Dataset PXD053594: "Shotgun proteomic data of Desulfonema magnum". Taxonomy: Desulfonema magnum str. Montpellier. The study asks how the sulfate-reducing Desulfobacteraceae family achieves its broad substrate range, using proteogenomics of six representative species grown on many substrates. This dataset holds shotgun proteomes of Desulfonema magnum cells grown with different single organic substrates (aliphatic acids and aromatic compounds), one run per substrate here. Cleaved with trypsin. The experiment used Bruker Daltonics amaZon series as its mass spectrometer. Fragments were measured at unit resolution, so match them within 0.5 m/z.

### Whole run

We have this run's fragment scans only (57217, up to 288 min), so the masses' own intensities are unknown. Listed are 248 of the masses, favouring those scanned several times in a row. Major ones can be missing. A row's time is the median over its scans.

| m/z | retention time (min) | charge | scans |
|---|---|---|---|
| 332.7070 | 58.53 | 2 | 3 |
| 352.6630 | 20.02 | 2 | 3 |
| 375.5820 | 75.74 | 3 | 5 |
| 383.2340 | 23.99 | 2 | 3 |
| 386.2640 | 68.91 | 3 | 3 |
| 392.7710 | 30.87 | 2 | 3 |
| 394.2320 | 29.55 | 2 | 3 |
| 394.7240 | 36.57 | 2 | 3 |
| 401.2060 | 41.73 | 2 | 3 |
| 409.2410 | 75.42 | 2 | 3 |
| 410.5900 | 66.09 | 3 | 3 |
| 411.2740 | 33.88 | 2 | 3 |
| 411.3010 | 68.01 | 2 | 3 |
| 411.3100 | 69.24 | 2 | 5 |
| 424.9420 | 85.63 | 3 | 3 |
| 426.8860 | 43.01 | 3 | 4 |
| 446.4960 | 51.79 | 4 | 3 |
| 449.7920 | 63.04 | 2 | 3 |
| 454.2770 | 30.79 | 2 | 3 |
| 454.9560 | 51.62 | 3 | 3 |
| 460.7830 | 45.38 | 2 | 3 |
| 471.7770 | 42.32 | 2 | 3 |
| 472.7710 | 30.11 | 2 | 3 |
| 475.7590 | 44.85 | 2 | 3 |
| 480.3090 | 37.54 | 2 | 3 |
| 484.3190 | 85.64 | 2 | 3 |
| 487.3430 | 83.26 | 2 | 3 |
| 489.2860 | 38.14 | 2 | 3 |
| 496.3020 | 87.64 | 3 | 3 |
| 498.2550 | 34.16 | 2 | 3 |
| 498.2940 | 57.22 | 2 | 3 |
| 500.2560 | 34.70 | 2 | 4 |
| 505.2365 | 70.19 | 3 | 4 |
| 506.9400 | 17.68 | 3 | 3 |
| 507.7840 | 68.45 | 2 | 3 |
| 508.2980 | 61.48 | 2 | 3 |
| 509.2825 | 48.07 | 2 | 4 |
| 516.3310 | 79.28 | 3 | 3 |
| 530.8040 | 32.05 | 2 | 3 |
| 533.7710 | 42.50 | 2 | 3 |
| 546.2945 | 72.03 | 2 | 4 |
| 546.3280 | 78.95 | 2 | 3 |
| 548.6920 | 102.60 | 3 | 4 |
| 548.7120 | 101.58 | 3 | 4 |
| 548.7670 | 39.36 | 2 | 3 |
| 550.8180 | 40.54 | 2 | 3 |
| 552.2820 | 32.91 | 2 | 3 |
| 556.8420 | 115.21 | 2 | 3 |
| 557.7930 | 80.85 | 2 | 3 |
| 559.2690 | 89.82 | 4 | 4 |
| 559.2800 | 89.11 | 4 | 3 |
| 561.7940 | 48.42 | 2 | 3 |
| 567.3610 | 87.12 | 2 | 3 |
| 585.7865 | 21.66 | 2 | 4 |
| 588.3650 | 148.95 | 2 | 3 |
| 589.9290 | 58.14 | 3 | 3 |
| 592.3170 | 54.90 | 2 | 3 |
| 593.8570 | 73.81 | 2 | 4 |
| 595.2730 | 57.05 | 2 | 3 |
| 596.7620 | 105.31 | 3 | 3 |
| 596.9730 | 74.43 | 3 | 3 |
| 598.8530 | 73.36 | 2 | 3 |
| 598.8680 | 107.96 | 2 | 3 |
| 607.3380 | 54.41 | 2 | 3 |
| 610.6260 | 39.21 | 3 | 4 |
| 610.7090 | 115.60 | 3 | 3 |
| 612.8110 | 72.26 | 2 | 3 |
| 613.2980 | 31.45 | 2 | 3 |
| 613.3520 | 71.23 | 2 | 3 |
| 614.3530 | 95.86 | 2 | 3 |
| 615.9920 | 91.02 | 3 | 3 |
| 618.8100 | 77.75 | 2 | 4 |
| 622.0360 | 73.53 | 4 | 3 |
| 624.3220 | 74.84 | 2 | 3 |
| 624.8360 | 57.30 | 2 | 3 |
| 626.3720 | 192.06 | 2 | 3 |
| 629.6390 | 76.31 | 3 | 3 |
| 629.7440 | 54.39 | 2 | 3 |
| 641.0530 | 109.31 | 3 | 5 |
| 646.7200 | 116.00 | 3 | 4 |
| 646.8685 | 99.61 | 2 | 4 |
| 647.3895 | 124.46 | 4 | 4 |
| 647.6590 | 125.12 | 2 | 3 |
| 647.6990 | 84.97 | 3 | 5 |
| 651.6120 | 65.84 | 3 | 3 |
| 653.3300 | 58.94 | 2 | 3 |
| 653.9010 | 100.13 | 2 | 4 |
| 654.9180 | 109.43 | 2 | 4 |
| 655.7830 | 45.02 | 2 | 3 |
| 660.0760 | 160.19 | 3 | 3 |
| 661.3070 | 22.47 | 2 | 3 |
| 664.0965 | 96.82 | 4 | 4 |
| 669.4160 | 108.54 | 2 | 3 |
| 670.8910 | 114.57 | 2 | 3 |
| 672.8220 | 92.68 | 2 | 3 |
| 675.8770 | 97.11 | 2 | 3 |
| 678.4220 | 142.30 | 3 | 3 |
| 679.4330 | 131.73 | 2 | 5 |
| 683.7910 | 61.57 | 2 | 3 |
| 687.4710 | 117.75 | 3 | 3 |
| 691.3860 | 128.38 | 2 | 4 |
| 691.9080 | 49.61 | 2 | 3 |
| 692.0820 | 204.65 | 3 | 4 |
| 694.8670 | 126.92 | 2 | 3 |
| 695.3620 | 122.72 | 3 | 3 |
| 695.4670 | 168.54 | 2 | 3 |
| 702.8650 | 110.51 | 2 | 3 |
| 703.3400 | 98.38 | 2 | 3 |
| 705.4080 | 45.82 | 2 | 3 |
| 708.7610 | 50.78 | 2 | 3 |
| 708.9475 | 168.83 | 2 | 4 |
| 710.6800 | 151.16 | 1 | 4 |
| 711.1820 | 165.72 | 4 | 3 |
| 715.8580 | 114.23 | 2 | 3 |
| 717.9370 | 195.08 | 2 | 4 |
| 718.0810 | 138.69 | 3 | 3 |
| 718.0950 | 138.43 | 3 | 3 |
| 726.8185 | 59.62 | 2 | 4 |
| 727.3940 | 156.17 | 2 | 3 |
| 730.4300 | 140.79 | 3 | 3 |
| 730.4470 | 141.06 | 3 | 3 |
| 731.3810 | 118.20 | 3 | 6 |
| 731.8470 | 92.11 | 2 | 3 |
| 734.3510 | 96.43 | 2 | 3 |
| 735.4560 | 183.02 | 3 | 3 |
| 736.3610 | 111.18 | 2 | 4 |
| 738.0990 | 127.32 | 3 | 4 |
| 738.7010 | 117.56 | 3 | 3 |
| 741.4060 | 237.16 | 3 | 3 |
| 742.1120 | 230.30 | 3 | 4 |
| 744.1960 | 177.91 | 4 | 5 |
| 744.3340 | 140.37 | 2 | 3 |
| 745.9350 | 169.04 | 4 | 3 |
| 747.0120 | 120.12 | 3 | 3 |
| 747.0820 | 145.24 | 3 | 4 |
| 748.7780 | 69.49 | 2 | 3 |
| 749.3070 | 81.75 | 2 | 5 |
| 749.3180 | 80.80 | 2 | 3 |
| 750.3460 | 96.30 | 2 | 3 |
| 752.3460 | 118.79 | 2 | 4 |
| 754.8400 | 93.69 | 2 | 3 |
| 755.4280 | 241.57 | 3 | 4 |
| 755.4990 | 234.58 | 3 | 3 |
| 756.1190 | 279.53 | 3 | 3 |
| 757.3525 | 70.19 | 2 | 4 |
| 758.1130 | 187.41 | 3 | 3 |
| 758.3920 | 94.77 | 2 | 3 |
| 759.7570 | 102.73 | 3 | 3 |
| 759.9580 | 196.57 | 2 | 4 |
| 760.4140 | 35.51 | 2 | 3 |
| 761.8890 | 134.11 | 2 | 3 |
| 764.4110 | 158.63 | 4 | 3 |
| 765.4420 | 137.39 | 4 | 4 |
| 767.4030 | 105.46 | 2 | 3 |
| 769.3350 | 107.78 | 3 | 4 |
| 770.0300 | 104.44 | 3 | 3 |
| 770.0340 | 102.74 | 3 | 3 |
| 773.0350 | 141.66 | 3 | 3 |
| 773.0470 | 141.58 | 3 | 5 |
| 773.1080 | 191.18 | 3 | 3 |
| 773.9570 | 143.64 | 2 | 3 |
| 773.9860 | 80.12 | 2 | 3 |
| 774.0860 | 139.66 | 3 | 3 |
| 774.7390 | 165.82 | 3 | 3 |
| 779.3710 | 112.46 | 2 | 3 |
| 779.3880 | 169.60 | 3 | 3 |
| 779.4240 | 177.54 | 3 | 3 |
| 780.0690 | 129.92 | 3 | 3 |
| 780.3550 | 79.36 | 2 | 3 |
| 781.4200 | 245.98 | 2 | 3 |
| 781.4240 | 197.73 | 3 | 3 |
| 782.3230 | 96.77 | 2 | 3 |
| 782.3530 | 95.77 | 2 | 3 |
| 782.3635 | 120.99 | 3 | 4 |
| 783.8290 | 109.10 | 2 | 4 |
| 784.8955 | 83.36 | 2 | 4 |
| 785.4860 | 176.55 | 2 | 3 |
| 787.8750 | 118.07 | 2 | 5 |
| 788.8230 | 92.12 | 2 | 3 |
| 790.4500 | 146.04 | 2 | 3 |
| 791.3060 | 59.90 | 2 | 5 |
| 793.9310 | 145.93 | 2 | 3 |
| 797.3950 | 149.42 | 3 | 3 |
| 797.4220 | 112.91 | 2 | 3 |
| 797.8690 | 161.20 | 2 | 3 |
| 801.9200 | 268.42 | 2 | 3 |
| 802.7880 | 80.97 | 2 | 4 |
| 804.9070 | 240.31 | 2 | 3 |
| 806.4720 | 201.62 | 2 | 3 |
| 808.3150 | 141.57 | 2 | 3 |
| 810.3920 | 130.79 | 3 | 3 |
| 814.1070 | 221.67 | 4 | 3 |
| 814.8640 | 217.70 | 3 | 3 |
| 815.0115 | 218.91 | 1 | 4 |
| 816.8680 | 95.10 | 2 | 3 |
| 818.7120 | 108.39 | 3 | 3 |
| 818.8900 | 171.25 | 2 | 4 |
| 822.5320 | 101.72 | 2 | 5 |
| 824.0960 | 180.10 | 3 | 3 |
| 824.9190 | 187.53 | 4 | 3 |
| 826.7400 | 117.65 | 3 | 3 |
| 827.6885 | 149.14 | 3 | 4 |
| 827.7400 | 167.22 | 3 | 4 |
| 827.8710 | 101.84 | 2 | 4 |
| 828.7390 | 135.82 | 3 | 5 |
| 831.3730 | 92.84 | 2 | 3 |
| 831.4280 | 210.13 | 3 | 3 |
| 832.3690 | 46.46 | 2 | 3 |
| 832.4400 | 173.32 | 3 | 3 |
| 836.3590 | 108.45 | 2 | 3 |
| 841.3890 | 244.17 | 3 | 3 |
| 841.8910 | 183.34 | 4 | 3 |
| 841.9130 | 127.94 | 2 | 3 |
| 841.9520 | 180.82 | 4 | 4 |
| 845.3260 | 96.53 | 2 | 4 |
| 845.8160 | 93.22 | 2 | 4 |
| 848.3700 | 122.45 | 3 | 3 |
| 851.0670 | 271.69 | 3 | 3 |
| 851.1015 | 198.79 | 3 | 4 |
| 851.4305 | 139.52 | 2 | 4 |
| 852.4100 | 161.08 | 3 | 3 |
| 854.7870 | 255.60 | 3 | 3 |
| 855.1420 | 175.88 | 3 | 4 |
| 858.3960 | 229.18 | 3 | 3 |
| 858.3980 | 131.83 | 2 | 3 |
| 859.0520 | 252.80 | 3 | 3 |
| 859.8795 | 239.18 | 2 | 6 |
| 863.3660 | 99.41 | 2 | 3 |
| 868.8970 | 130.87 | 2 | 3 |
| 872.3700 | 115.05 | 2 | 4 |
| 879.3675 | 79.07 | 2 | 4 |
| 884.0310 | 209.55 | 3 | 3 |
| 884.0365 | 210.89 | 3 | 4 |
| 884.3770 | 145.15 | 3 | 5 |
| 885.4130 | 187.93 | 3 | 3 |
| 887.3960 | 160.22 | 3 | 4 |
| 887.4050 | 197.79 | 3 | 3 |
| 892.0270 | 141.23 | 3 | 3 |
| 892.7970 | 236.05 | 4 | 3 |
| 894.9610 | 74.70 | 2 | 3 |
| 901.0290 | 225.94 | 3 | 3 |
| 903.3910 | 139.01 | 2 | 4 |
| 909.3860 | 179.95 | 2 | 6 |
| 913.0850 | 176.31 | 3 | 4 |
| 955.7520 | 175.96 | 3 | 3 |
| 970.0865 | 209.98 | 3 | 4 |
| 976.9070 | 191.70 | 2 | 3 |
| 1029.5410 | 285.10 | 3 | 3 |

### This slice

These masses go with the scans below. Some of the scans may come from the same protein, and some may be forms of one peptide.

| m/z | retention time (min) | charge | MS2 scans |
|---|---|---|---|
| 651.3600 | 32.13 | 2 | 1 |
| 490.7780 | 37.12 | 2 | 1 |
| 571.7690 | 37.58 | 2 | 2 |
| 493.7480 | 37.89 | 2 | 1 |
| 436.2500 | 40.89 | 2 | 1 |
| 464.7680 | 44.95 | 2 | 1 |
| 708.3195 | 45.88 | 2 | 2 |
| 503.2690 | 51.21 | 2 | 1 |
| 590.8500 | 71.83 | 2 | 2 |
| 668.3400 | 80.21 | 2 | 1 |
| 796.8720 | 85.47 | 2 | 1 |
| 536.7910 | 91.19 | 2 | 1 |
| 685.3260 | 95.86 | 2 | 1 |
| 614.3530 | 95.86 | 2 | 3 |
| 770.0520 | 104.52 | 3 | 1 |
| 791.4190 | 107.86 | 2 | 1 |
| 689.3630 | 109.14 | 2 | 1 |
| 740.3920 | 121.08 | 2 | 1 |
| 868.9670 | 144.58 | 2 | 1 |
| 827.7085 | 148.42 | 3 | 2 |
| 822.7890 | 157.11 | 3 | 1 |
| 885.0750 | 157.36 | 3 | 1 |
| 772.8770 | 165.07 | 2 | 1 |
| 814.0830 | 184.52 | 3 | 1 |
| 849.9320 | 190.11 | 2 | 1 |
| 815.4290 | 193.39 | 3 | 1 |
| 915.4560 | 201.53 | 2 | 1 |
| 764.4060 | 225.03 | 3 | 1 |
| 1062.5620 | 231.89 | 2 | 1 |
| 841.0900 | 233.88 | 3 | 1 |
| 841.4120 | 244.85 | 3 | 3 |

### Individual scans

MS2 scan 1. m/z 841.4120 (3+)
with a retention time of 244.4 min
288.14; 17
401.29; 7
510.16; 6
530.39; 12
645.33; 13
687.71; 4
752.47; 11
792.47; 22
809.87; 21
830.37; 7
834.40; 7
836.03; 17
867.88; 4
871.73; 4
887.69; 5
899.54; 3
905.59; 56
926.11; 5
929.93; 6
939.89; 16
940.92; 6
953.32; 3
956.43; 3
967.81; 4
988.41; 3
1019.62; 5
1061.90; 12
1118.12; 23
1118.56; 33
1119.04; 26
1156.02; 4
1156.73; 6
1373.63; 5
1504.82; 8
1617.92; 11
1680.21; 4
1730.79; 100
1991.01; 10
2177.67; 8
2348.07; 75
Top candidate: IVLN[Deamidated]GGDYDYDFMIIFDELLR
Match confidence: moderate, 80%
Alternatives: another sequence or form, very low, 20%
From: Bacterial repeat domain-containing protein (dnm_093440, A0A975BXQ6), if the peptide is right
Fragment annotation: y2 at 288.14; y3 at 401.29; y4 at 530.39; y5 at 645.33; y6 at 792.47; y7 at 905.59; y8++ at 510.16; y19++ at 1156.02; b12 at 1373.63; b12++ at 687.71; b13 at 1504.82; b14 at 1617.92; b15 at 1730.79; b16++ at 939.89; b18++ at 1061.90; b19++ at 1118.12; b20 at 2348.07; y7-H2O at 887.69

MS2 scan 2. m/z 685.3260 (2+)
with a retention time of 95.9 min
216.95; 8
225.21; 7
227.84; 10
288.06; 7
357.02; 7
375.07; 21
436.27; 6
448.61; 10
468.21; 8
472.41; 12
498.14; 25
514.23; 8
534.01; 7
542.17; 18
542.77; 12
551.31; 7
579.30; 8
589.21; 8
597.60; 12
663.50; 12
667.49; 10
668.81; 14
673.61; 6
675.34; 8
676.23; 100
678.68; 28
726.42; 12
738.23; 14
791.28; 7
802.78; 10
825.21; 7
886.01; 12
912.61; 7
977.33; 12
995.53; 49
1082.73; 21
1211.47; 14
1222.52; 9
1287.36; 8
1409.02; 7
Top candidate: SAESPGDFGEFVK
Match confidence: very high, 99%
From: Large ribosomal subunit protein uL1 (rplA, A0A975BHK9)
Fragment annotation: y5 at 579.30; y6 at 726.42; y9 at 995.53; y9++ at 498.14; y10 at 1082.73; y10++ at 542.17; y11 at 1211.47; b3 at 288.06; b4 at 375.07; b5 at 472.41; b8 at 791.28; b10 at 977.33; y11-H2O++ at 597.60; b4-H2O at 357.02; parent-H2O++ at 676.23

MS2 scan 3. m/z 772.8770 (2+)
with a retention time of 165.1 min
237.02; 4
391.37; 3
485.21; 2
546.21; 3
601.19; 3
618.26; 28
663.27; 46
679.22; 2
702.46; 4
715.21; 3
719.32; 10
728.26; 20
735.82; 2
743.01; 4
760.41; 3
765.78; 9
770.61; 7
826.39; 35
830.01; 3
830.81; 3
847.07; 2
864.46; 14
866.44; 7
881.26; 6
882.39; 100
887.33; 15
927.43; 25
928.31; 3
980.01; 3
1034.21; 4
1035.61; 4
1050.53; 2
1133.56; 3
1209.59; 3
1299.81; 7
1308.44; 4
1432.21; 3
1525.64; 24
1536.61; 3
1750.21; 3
Top candidate: GADFNITYPTEVFA
Match confidence: high, 90%
From: Bacterial repeat domain-containing protein (dnm_093440, A0A975BXQ6)
Fragment annotation: y2 at 237.02; y6 at 663.27; y7 at 826.39; y8 at 927.43; b6 at 618.26; b7 at 719.32; b8 at 882.39; b11 at 1209.59; b6-NH3 at 601.19; b8-H2O at 864.46; y8 M+1 at 928.31

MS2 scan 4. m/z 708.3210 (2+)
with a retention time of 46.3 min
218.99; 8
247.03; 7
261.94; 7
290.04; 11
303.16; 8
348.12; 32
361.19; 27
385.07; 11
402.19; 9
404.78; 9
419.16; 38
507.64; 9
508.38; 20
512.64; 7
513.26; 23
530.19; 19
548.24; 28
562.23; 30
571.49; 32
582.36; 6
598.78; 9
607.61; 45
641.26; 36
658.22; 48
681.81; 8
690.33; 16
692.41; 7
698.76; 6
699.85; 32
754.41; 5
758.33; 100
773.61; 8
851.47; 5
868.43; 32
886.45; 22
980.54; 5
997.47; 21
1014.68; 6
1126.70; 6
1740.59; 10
Top candidate: AMAQQQPLEEDR
Match confidence: very high, 99%
From: Trigger factor (tig, A0A975BN53)
Fragment annotation: y2 at 290.04; y3 at 419.16; y4 at 548.24; y6 at 758.33; y7 at 886.45; y8++ at 507.64; y9++ at 571.49; y10++ at 607.61; b4 at 402.19; b5 at 530.19; b6 at 658.22; b8 at 868.43; b9 at 997.47; b10 at 1126.70; b4-NH3 at 385.07; b5-NH3 at 513.26; b6-NH3 at 641.26; b8-NH3 at 851.47; b9-NH3 at 980.54; y10-H2O++ or y10-NH3++ at 598.78

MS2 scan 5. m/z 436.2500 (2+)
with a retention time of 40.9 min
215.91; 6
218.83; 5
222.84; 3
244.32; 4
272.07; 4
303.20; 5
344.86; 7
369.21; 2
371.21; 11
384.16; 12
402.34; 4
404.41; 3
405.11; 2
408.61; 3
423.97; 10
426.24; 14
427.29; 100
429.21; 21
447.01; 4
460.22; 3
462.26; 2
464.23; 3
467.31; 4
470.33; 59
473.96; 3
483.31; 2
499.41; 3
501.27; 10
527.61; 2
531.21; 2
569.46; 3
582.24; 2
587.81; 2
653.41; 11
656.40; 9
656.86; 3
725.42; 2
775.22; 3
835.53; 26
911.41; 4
Top candidate: NTSVVVPR
Match confidence: very high, 99%
From: Acetyl-CoA hydrolase/transferase family protein, GNAT domain-containing (dnm_084330, A0A975GSS6)
Fragment annotation: y2 at 272.07; y3 at 371.21; y4 at 470.33; y5 at 569.46; y6 at 656.40; b3 at 303.20; b4 at 402.34; b5 at 501.27; b4-H2O at 384.16; b5-H2O at 483.31; b6-H2O at 582.24; parent-H2O++ at 427.29

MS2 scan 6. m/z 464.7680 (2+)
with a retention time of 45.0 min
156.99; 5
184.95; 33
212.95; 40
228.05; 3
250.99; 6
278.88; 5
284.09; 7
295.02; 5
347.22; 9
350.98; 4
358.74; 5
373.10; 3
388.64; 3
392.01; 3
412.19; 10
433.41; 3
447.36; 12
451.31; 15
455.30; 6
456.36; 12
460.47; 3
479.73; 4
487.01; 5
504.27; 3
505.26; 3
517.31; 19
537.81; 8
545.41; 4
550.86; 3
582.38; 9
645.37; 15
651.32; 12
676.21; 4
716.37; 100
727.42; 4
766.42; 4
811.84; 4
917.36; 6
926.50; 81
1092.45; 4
Top candidate: LVAQGLAEK
Match confidence: very high, 99%
From: Cytidylate kinase-like family protein (dnm_043030, A0A975BMJ2)
Fragment annotation: y3 at 347.22; y5 at 517.31; y6 at 645.37; y7 at 716.37; y7++ at 358.74; b3 at 284.09; b4 at 412.19; b6 at 582.38; b5-H2O at 451.31

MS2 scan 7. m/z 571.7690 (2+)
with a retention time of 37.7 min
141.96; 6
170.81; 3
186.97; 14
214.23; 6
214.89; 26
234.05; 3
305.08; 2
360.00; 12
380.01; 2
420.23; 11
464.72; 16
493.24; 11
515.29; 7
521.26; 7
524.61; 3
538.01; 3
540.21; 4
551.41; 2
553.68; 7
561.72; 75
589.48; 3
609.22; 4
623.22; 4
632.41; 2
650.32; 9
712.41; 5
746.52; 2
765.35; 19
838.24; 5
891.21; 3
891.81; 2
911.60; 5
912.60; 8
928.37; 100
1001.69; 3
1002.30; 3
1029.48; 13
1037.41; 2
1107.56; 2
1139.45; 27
Top candidate: ITYDETDASK
Match confidence: very high, 99%
From: Bacterial repeat domain-containing protein (dnm_093440, A0A975BXQ6)
Fragment annotation: y2 at 234.05; y3 at 305.08; y4 at 420.23; y5 at 521.26; y6 at 650.32; y7 at 765.35; y8 at 928.37; y8++ at 464.72; y9 at 1029.48; y9++ at 515.29; b4 at 493.24; b7 at 838.24; y6-H2O at 632.41

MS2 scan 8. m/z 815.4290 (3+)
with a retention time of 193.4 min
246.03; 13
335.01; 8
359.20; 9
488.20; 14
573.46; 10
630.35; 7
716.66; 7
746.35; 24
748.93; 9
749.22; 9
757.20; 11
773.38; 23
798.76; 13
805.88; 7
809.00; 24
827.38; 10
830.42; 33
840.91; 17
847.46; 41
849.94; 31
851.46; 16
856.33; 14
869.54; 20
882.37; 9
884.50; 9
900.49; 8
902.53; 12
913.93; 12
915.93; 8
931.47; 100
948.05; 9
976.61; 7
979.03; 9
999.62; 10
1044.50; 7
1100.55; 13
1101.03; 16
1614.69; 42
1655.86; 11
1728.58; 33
Top candidate: GILDDTMTPLELTITGGDIEIAR
Match confidence: very high, 99%
From: Bacterial repeat domain-containing protein (dnm_093440, A0A975BXQ6)
Fragment annotation: y2 at 246.03; y3 at 359.20; y4 at 488.20; y6 at 716.66; y7 at 773.38; y8 at 830.42; y9 at 931.47; y10 at 1044.50; y11++ at 573.46; y12++ at 630.35; y16++ at 849.94; y17++ at 915.93; b7 at 746.35; b8 at 847.46; b14++ at 757.20; b15 at 1614.69; b17 at 1728.58; b19++ at 979.03; b21++ at 1100.55; y16-H2O++ at 840.91; b16-H2O++ at 827.38; b18-H2O++ or b18-NH3++ at 913.93

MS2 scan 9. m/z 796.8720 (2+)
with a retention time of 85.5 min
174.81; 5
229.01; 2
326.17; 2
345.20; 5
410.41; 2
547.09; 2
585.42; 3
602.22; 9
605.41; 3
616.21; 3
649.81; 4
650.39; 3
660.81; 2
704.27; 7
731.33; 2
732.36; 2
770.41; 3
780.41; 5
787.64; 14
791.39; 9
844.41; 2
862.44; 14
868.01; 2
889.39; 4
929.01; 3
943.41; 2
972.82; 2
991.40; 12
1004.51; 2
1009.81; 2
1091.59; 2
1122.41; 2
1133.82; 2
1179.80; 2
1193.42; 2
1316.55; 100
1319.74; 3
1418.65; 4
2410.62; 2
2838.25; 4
Top candidate: YLPEVEASDEDAVR
Match confidence: very high, 99%
From: Fumarate hydratase class I (fumA, A0A975BU05)
Fragment annotation: y3 at 345.20; y6 at 704.27; y7 at 791.39; y8 at 862.44; y9 at 991.40; y12 at 1316.55; b5 at 602.22; b6 at 731.33; b8 at 889.39; b9 at 1004.51; b13 at 1418.65; y8-H2O at 844.41; y12-H2O++ at 649.81; parent-H2O++ at 787.64

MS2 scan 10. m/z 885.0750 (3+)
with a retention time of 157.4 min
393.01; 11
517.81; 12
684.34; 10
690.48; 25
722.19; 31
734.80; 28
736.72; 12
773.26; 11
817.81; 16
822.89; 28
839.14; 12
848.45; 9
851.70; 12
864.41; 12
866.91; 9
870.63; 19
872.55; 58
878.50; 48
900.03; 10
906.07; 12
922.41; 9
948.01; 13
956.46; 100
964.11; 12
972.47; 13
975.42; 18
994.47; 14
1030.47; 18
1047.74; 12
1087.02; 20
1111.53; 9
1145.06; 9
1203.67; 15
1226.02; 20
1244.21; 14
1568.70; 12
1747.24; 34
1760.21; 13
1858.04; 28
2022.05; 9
Top candidate: EAYDNFTDQVTDAFKDTPFEGIK picked at isotope +2
Match confidence: low, 50%
Alternatives: EAYDN[Deamidated]FTDQVTDAFKDTPFEGIK picked at isotope +1, low, 40%; another sequence or form, very low, 10%
The 1 Da shift has two readings: isotope or deamidation.
From: Uncharacterized protein (dnm_047790, A0A975BND6)
Fragment annotation (first sequence): y6 at 690.48; y12++ at 684.34; y13++ at 734.80; y15++ at 848.45; y16++ at 906.07; y19++ at 1087.02; y21++ at 1226.02; y21+++ at 817.81; b6-H2O at 722.19; b15-H2O++ at 864.41; b17-H2O++ at 972.47; b22-H2O++ at 1244.21; b8 or y17++ at 956.46; parent-H2O+++ at 878.50

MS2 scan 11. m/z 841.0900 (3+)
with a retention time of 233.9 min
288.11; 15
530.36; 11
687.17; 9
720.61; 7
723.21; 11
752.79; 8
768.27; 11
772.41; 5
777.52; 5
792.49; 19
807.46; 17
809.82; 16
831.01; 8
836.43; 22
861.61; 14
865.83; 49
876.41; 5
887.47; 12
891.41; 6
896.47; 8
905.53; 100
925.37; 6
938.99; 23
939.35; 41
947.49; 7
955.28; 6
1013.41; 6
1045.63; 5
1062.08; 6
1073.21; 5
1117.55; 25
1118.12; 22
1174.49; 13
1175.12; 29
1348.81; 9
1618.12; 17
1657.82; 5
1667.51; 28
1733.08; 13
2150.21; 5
Top candidate: IVLNGGDYDYDFMIIFDELLR
Match confidence: high, 90%
From: Bacterial repeat domain-containing protein (dnm_093440, A0A975BXQ6)
Fragment annotation: y2 at 288.11; y4 at 530.36; y6 at 792.49; y7 at 905.53; y16++ at 1013.41; b9 at 947.49; b12++ at 687.17; b13++ at 752.79; b15++ at 865.83; b16++ at 939.35; b19++ at 1117.55; b20++ at 1174.49; y7-H2O at 887.47; y13-H2O++ at 836.43

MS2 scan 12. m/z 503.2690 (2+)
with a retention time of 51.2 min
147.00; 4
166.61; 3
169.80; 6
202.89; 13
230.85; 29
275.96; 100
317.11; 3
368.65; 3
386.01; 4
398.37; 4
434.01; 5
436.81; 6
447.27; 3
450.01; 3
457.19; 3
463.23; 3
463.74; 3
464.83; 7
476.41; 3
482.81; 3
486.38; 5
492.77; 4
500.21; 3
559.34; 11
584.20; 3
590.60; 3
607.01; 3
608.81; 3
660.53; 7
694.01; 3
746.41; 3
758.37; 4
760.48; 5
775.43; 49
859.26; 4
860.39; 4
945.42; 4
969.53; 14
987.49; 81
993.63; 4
Top candidate: TEDTLEGIK
Match confidence: very high, 99%
From: Enoyl-CoA hydratase/isomerase (dnm_055580, A0A975GQ43)
Fragment annotation: y1 at 147.00; y3 at 317.11; y5 at 559.34; y6 at 660.53; y7 at 775.43; b2 at 230.85; b4 at 447.27; b7 at 746.41; b8 at 859.26; y7-NH3 at 758.37; a2 at 202.89

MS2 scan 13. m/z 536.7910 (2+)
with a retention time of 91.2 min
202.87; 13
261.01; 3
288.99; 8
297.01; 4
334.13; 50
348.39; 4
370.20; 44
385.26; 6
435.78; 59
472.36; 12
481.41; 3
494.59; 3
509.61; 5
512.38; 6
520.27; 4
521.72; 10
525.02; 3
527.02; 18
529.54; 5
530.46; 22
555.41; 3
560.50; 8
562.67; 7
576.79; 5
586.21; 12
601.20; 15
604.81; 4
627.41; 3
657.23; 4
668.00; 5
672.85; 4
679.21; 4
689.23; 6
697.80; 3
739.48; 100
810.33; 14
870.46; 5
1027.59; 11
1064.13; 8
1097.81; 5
Top candidate: MAMPVASPLR
Match confidence: very high, 99%
From: propanoyl-CoA C-acyltransferase (dnm_055560, A0A975BR19)
Fragment annotation: y3 at 385.26; y4 at 472.36; y7 at 739.48; y7++ at 370.20; y8++ at 435.78; b3 at 334.13; b6 at 601.20; b5-H2O at 512.38

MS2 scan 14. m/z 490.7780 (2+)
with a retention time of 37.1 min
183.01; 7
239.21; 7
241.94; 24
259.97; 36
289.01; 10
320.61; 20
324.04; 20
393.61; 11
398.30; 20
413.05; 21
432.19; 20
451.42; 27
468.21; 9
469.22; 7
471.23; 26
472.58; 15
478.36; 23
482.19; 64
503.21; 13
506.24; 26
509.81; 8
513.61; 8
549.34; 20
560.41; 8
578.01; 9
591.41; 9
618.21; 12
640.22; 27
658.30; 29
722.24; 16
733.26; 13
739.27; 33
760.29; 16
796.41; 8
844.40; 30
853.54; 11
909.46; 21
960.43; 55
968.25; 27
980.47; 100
Top candidate: AGIVHAPMGK
Match confidence: very high, 99%
From: Large ribosomal subunit protein uL1 (rplA, A0A975BHK9)
Fragment annotation: y4 at 432.19; y5 at 503.21; y6 at 640.22; y6++ at 320.61; y7 at 739.27; y9 at 909.46; b3 at 241.94; b5 at 478.36; b6 at 549.34; y7-NH3 at 722.24; parent-H2O++ at 482.19

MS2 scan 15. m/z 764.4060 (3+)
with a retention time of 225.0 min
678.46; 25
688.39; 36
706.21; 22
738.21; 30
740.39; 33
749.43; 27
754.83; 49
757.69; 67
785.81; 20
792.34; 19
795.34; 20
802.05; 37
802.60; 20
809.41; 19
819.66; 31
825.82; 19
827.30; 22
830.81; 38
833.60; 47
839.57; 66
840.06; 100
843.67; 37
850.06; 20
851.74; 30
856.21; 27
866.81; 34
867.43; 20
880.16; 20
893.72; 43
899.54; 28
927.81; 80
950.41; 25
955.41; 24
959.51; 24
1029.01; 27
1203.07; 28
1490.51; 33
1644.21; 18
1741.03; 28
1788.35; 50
Top candidate: not identified

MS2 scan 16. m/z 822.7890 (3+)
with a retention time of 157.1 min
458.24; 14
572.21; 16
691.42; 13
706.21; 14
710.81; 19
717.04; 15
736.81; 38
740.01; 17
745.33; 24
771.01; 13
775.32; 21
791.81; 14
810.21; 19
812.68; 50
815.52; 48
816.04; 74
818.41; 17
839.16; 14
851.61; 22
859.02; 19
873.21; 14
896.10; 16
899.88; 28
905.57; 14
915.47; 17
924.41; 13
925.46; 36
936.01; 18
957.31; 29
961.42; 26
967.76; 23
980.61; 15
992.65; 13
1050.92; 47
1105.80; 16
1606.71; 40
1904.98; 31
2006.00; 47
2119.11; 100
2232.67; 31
Top candidate: unknown

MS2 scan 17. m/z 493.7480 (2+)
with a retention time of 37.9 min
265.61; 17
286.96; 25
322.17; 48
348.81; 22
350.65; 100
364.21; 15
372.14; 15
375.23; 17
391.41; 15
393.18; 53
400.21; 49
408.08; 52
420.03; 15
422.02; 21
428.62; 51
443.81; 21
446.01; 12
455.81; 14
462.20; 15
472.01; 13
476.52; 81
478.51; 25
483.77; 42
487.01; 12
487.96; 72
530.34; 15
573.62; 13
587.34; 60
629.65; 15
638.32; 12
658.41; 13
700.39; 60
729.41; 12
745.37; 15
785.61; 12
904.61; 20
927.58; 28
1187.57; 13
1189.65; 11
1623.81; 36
Top candidate: GNDLGHAFR
Match confidence: very high, 99%
From: Fumarate hydratase class I (fumA, A0A975BU05)
Fragment annotation: y2 at 322.17; y3 at 393.18; y4 at 530.34; y4++ at 265.61; y5 at 587.34; y6 at 700.39; y6++ at 350.65; y7++ at 408.08; b3 at 286.96; b4 at 400.21; y3-H2O at 375.23; a4 at 372.14

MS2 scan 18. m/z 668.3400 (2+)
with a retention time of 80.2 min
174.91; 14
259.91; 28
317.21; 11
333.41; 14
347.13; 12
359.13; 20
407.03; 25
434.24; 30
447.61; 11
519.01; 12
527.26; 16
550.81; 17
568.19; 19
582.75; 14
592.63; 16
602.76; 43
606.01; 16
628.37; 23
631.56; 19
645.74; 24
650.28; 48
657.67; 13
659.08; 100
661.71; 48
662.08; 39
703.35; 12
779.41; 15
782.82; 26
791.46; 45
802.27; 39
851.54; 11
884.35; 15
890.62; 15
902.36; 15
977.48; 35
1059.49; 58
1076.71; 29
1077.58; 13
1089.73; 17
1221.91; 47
Top candidate: MQVSVEEVSTVK
Match confidence: very high, 99%
From: Trigger factor (tig, A0A975BN53)
Fragment annotation: y3 at 347.13; y4 at 434.24; y6 at 662.08; y7 at 791.46; y8 at 890.62; y9 at 977.48; y10 at 1076.71; y11++ at 602.76; b2 at 259.91; b3 at 359.13; b8 at 902.36; y10-NH3 at 1059.49; b5-H2O at 527.26; b8-H2O at 884.35; parent-H2O++ at 659.08; y10 M+1 at 1077.58

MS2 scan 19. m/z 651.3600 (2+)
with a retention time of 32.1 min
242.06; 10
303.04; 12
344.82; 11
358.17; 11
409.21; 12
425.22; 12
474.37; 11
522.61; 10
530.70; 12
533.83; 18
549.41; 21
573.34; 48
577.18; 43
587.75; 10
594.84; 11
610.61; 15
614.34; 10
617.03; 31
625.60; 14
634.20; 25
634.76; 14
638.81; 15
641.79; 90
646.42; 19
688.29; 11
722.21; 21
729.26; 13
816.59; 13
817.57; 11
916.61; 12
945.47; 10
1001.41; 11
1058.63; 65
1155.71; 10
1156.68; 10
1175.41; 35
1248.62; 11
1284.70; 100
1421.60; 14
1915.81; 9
Top candidate: IKDEKDVEVVK
Match confidence: very high, 99%
From: 2-amino-3,7-dideoxy-D-threo-hept-6-ulosonate synthase (aroA', A0A975BV66)
Fragment annotation: y4 at 474.37; y5 at 573.34; y6 at 688.29; y6++ at 344.82; y7 at 816.59; y7++ at 409.21; y8 at 945.47; y9++ at 530.70; y10++ at 594.84; b2 at 242.06; b5 at 614.34; b6 at 729.26; b10 at 1155.71

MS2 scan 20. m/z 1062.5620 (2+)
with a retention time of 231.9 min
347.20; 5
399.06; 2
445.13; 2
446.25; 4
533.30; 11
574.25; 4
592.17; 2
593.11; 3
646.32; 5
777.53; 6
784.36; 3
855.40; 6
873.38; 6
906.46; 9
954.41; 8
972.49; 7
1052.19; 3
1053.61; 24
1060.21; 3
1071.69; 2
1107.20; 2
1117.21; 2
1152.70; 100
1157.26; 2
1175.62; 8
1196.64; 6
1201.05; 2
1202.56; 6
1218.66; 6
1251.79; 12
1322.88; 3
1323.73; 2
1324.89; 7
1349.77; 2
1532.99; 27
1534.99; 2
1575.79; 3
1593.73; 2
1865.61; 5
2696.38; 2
Top candidate: EEGFEPIAVVFEMISVAEK
Match confidence: very high, 99%
From: Rubrerythrin (rbr2, A0A975BWH1)
Fragment annotation: y3 at 347.20; y4 at 446.25; y5 at 533.30; y6 at 646.32; y7 at 777.53; y8 at 906.46; y10 at 1152.70; y11 at 1251.79; y12 at 1322.88; y14 at 1532.99; b5 at 592.17; b8 at 873.38; b9 at 972.49; b10 at 1071.69; b11 at 1218.66; b4-H2O at 445.13; b5-H2O at 574.25; b7-H2O at 784.36; b8-H2O at 855.40; b9-H2O at 954.41; y12 M+1 at 1323.73

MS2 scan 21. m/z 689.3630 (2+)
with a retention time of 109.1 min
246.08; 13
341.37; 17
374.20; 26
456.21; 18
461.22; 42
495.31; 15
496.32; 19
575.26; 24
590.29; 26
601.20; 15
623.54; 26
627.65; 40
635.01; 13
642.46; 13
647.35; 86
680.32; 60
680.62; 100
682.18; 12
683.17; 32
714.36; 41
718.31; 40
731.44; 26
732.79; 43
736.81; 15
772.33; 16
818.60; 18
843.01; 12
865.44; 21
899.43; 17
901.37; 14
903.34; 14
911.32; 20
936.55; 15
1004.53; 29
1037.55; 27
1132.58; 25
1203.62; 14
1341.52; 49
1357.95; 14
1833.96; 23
Top candidate: NLLTAFAGESQAR
Match confidence: very high, 99%
From: Rubrerythrin (rbr2, A0A975BWH1)
Fragment annotation: y2 at 246.08; y3 at 374.20; y4 at 461.22; y5 at 590.29; y6 at 647.35; y7 at 718.31; y8 at 865.44; y9 at 936.55; y10 at 1037.55; b3 at 341.37; b7 at 731.44; b10 at 1004.53; b11 at 1132.58; b12 at 1203.62; y12-H2O++ at 623.54; b5-H2O at 495.31; b5-NH3 at 496.32; b6-H2O at 642.46; b7-NH3 at 714.36; b9-H2O at 899.43; parent-H2O++ at 680.62

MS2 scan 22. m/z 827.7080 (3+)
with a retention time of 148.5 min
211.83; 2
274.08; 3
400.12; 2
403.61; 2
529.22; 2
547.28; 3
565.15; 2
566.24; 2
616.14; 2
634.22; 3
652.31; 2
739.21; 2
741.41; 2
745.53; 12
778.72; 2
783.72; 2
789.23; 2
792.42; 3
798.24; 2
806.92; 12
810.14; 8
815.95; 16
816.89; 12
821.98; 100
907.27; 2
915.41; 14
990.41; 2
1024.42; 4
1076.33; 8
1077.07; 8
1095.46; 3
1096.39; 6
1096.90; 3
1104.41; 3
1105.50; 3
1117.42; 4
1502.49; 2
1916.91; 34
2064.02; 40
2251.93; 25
Top candidate: DNTSFSYTFDEIATDHTFDVR
Match confidence: high, 90%
From: Bacterial repeat domain-containing protein (dnm_093440, A0A975BXQ6)
Fragment annotation: y2 at 274.08; y8 at 990.41; y15++ at 915.41; y16 at 1916.91; y17 at 2064.02; y18++ at 1076.33; y19 at 2251.93; b5 at 565.15; b19++ at 1104.41; y19-H2O++ at 1117.42; y19-H2O+++ at 745.53; b5-H2O at 547.28; b6-H2O at 634.22; b7-NH3 at 798.24; b19-H2O++ at 1095.46; parent-H2O+++ at 821.98

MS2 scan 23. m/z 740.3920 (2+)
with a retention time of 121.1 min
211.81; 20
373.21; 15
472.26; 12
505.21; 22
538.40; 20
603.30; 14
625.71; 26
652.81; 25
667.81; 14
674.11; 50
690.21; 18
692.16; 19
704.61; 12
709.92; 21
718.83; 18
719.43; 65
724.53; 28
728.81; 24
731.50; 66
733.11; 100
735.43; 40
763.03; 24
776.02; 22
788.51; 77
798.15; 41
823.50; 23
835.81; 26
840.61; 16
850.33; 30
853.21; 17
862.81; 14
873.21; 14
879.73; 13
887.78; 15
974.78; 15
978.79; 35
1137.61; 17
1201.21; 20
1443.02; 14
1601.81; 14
Top candidate: DNLYSVGTSAVILK
Match confidence: very high, 99%
From: Lon protease (lon2, A0A975BLD8)
Fragment annotation: y3 at 373.21; y4 at 472.26; y8 at 788.51; y9 at 887.78; y10 at 974.78; y11 at 1137.61; y12++ at 625.71; b6 at 692.16; b8 at 850.33; b6-H2O or y13-H2O++ at 674.11

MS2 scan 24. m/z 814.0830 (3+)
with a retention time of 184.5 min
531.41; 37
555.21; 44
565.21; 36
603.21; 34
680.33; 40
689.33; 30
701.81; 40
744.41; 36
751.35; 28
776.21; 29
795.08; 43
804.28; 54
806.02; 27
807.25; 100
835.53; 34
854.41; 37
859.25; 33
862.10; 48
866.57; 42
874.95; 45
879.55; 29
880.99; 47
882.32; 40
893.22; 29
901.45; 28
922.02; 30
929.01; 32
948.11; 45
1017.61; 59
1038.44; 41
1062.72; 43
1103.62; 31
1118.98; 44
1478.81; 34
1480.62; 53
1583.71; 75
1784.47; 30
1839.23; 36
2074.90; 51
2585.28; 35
Top candidate: MALPLYVMQGESVQLVDEAMSK picked at isotope +1
Match confidence: low, 55%
Alternatives: MALPLYVMQGESVQ[Deamidated]LVDEAMSK, very low, 20%; MALPLYVMQ[Deamidated]GESVQLVDEAMSK, very low, 10%; another sequence or form, very low, 15%
The 1 Da shift has two readings: isotope or deamidation.
From: Lon protease (lon2, A0A975BLD8)
Fragment annotation (first sequence): y5 at 565.21; y6 at 680.33; y19++ at 1062.72; y20++ at 1118.98; b6 at 689.33; b19 at 2074.90; b19++ at 1038.44; b20++ at 1103.62; b8-H2O at 901.45; b17-H2O++ at 929.01

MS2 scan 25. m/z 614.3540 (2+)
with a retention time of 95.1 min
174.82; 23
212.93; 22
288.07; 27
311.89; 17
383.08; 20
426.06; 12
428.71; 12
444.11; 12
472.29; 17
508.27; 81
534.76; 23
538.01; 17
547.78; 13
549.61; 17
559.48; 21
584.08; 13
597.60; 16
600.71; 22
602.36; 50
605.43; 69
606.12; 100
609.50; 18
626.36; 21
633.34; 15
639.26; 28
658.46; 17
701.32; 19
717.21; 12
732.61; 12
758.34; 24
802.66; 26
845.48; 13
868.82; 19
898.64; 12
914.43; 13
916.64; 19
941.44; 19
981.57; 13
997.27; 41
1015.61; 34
Top candidate: VLVNTVENALR
Match confidence: very high, 99%
From: 2-amino-3,7-dideoxy-D-threo-hept-6-ulosonate synthase (aroA', A0A975BV66)
Fragment annotation: y2 at 288.07; y5 at 602.36; y6 at 701.32; y7 at 802.66; y8 at 916.64; y9 at 1015.61; y9++ at 508.27; b2 at 212.93; b4 at 426.06; b6 at 626.36; parent-H2O++ at 605.43

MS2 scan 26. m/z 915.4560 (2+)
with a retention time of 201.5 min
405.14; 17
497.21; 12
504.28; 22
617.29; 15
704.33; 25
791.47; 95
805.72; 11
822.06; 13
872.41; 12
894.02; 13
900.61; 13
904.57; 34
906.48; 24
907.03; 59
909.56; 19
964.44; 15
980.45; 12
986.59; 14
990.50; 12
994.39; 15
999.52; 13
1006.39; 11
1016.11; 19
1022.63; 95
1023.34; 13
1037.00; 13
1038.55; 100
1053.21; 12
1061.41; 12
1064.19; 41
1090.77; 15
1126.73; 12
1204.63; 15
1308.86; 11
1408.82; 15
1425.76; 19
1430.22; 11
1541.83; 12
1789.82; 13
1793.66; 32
Top candidate: GLNVLENWISSLVDDR
Match confidence: very high, 99%
From: Cytidylate kinase-like family protein (dnm_043030, A0A975BMJ2)
Fragment annotation: y3 at 405.14; y4 at 504.28; y5 at 617.29; y6 at 704.33; y7 at 791.47; y8 at 904.57; y9 at 1090.77; y10 at 1204.63; b5 at 497.21; b10 at 1126.73; b13 at 1425.76; b8-NH3 at 909.56; b9-NH3 at 1022.63; b12-H2O at 1308.86; b13-NH3 at 1408.82; parent-H2O++ at 906.48

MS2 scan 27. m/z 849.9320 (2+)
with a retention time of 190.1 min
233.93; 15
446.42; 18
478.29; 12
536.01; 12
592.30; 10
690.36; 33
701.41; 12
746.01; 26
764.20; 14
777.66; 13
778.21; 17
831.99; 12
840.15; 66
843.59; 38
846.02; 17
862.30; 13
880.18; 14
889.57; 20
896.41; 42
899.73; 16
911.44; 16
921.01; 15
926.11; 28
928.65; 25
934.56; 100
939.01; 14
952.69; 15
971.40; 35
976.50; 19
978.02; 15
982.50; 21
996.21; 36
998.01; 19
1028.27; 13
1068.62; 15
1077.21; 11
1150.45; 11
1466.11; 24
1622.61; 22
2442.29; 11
Top candidate: [Gln->pyro-Glu]-QPGVLSEAMLDELVSK
Match confidence: high, 90%
From: Thioredoxin family protein (dnm_065550, A0A975GR18)
Fragment annotation: y2 at 233.93; y4 at 446.42; y6 at 690.36; y8 at 934.56; y14++ at 746.01; b5 at 478.29; b9 at 896.41

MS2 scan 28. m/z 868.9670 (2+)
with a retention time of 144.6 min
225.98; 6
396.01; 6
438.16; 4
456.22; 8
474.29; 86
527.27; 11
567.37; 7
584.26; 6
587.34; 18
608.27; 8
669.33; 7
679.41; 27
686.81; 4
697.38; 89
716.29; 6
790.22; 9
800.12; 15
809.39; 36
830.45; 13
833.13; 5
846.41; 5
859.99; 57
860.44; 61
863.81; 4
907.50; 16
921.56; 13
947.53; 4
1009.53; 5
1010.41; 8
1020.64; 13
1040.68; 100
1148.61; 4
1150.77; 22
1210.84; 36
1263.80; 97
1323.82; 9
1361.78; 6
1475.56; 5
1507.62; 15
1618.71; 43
Top candidate: GVADALGIPLNEIPKET
Match confidence: very high, 99%
From: Catalase (katA, A0A975BKI2)
Fragment annotation: y4 at 474.29; y5 at 587.34; y6 at 716.29; y7 at 830.45; y9 at 1040.68; y11 at 1210.84; y12 at 1323.82; b6 at 527.27; b7 at 584.26; b8 at 697.38; b10 at 907.50; b12 at 1150.77; b13 at 1263.80; b16++ at 809.39; y4-H2O at 456.22; b7-NH3 at 567.37; b8-H2O at 679.41; a8 at 669.33; parent-H2O++ at 859.99

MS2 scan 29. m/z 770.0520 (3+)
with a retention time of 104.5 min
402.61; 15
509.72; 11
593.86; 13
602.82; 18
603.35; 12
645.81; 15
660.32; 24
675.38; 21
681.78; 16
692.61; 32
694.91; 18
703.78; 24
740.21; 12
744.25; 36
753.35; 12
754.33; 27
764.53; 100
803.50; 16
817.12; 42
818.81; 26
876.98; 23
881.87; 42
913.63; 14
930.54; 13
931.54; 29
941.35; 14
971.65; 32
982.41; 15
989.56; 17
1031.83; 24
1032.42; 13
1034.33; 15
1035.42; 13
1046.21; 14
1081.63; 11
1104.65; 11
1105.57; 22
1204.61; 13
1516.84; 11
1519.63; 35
Top candidate: VVHRDPNISWDSVQENWVK
Match confidence: very high, 99%
From: DUF4242 (dnm_073450, A0A975BTC4)
Fragment annotation: y5 at 675.38; y6 at 803.50; y8 at 989.56; y9 at 1104.65; y10++ at 645.81; b8 at 931.54; b9++ at 509.72; b10 at 1204.61; b10++ at 602.82; b11++ at 660.32; b12++ at 703.78; b13++ at 753.35; b14++ at 817.12; b15++ at 881.87; b17++ at 1032.42; b18++ at 1081.63; b8-H2O at 913.63; b10-H2O++ at 593.86; b12-H2O++ at 694.91; b10+++ or y6++ at 402.61

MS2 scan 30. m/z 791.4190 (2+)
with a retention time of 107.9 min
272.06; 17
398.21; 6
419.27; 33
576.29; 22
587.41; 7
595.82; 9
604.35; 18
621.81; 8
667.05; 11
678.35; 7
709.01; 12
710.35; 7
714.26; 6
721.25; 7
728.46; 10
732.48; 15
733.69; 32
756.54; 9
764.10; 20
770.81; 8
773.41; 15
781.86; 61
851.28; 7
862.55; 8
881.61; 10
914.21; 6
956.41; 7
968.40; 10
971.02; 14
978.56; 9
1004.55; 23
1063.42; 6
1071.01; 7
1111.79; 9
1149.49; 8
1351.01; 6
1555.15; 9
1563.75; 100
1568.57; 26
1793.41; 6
Top candidate: DLYESIEQGKFPR
Match confidence: very high, 99%
From: Catalase (katA, A0A975BKI2)
Fragment annotation: y2 at 272.06; y3 at 419.27; y5 at 604.35; y6 at 732.48; y10++ at 595.82; y12++ at 733.69; b6 at 721.25; b8 at 978.56

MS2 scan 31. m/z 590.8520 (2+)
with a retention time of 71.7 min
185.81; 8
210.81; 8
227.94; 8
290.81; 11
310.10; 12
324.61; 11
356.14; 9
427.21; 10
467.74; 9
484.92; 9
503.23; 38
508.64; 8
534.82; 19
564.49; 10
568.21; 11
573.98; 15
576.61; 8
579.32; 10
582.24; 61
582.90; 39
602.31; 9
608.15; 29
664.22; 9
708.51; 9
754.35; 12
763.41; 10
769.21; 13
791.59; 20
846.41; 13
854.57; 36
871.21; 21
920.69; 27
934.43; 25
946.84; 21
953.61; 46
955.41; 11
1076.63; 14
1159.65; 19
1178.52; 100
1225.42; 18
Top candidate: NIVTHIIENK
Match confidence: moderate, 75%
Alternatives: another sequence or form, very low, 25%
From: 4Fe-4S cluster protein (dnm_084970, A0A975BVS8), if the peptide is right
Fragment annotation: y4 at 503.23; y7 at 854.57; y8 at 953.61; b7 at 791.59; b8 at 920.69; b9-H2O++ at 508.64; parent-H2O++ at 582.24

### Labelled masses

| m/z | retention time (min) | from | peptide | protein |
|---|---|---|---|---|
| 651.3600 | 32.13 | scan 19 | IKDEKDVEVVK | aroA' |
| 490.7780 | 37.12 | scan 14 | AGIVHAPMGK | rplA |
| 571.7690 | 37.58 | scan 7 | ITYDETDASK | Bacterial repeat domain-containing protein (A0A975BXQ6) |
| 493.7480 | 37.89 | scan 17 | GNDLGHAFR | fumA |
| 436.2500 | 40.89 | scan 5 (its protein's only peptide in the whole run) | NTSVVVPR | Acetyl-CoA hydrolase/transferase family protein, GNAT domain-containing (A0A975GSS6) (rests on one peptide) |
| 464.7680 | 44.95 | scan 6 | LVAQGLAEK | Cytidylate kinase-like family protein (A0A975BMJ2) |
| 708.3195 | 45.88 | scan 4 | AMAQQQPLEEDR | tig |
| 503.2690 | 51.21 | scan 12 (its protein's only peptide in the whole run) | TEDTLEGIK | Enoyl-CoA hydratase/isomerase (A0A975GQ43) (rests on one peptide) |
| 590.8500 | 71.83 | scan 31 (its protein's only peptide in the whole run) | NIVTHIIENK (uncertain) | 4Fe-4S cluster protein (A0A975BVS8), if the peptide is right (rests on one peptide) |
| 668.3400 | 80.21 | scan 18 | MQVSVEEVSTVK | tig |
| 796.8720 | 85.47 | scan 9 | YLPEVEASDEDAVR | fumA |
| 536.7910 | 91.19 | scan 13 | MAMPVASPLR | propanoyl-CoA C-acyltransferase (A0A975BR19) |
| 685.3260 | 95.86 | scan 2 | SAESPGDFGEFVK | rplA |
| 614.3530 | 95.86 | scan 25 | VLVNTVENALR | aroA' |
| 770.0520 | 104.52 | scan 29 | VVHRDPNISWDSVQENWVK | DUF4242 (A0A975BTC4) |
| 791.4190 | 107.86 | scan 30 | DLYESIEQGKFPR | katA |
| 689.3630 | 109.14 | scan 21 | NLLTAFAGESQAR | rbr2 |
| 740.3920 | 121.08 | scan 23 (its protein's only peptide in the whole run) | DNLYSVGTSAVILK | lon2 (rests on one peptide) |
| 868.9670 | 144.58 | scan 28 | GVADALGIPLNEIPKET | katA |
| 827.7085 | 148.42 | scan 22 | DNTSFSYTFDEIATDHTFDVR | Bacterial repeat domain-containing protein (A0A975BXQ6) |
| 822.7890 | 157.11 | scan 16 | unassigned | - |
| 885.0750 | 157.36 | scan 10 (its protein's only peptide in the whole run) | EAYDNFTDQVTDAFKDTPFEGIK picked at isotope +2 (uncertain) | Uncharacterized protein (A0A975BND6) (rests on one peptide) |
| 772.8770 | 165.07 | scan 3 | GADFNITYPTEVFA | Bacterial repeat domain-containing protein (A0A975BXQ6) |
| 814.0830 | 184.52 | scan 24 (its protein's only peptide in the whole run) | MALPLYVMQGESVQLVDEAMSK picked at isotope +1 (uncertain) | lon2 (rests on one peptide) |
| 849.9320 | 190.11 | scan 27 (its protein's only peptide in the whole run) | [Gln->pyro-Glu]-QPGVLSEAMLDELVSK | Thioredoxin family protein (A0A975GR18) (rests on one peptide) |
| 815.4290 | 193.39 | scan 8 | GILDDTMTPLELTITGGDIEIAR | Bacterial repeat domain-containing protein (A0A975BXQ6) |
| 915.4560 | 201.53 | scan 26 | GLNVLENWISSLVDDR | Cytidylate kinase-like family protein (A0A975BMJ2) |
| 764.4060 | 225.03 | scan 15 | unassigned | - |
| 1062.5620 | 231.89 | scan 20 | EEGFEPIAVVFEMISVAEK | rbr2 |
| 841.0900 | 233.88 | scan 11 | IVLNGGDYDYDFMIIFDELLR | Bacterial repeat domain-containing protein (A0A975BXQ6) |
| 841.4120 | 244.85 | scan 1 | IVLN[Deamidated]GGDYDYDFMIIFDELLR (uncertain) | Bacterial repeat domain-containing protein (A0A975BXQ6), if the peptide is right |

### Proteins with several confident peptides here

- Scans 2 and 14: 2 peptides of Large ribosomal subunit protein uL1 (rplA, A0A975BHK9). These scans cover residues 17-29 and 169-178 of its 235 residues.
- Scans 3, 7, 8, 11 and 22: 5 peptides of Bacterial repeat domain-containing protein (dnm_093440, A0A975BXQ6). These scans cover residues 66-79, 143-175, 488-508 and 590-610 of its 700 residues. Scan 1 may belong here too.
- Scans 4 and 18: 2 peptides of Trigger factor (tig, A0A975BN53). These scans cover residues 1-12 and 147-158 of its 430 residues.
- Scans 6 and 26: 2 peptides of Cytidylate kinase-like family protein (dnm_043030, A0A975BMJ2). These scans cover residues 45-53 and 85-100 of its 220 residues.
- Scans 9 and 17: 2 peptides of Fumarate hydratase class I (fumA, A0A975BU05). These scans cover residues 258-266 and 343-356 of its 535 residues.
- Scans 19 and 25: 2 peptides of 2-amino-3,7-dideoxy-D-threo-hept-6-ulosonate synthase (aroA', A0A975BV66). These scans cover residues 95-105 and 154-164 of its 267 residues.
- Scans 20 and 21: 2 peptides of Rubrerythrin (rbr2, A0A975BWH1). These scans cover residues 12-24 and 111-129 of its 191 residues.
- Scans 23 and 24: 2 peptides of Lon protease (lon2, A0A975BLD8). These scans cover residues 33-54 and 75-88 of its 782 residues.
- Scans 28 and 30: 2 peptides of Catalase (katA, A0A975BKI2). These scans cover residues 244-256 and 471-487 of its 487 residues.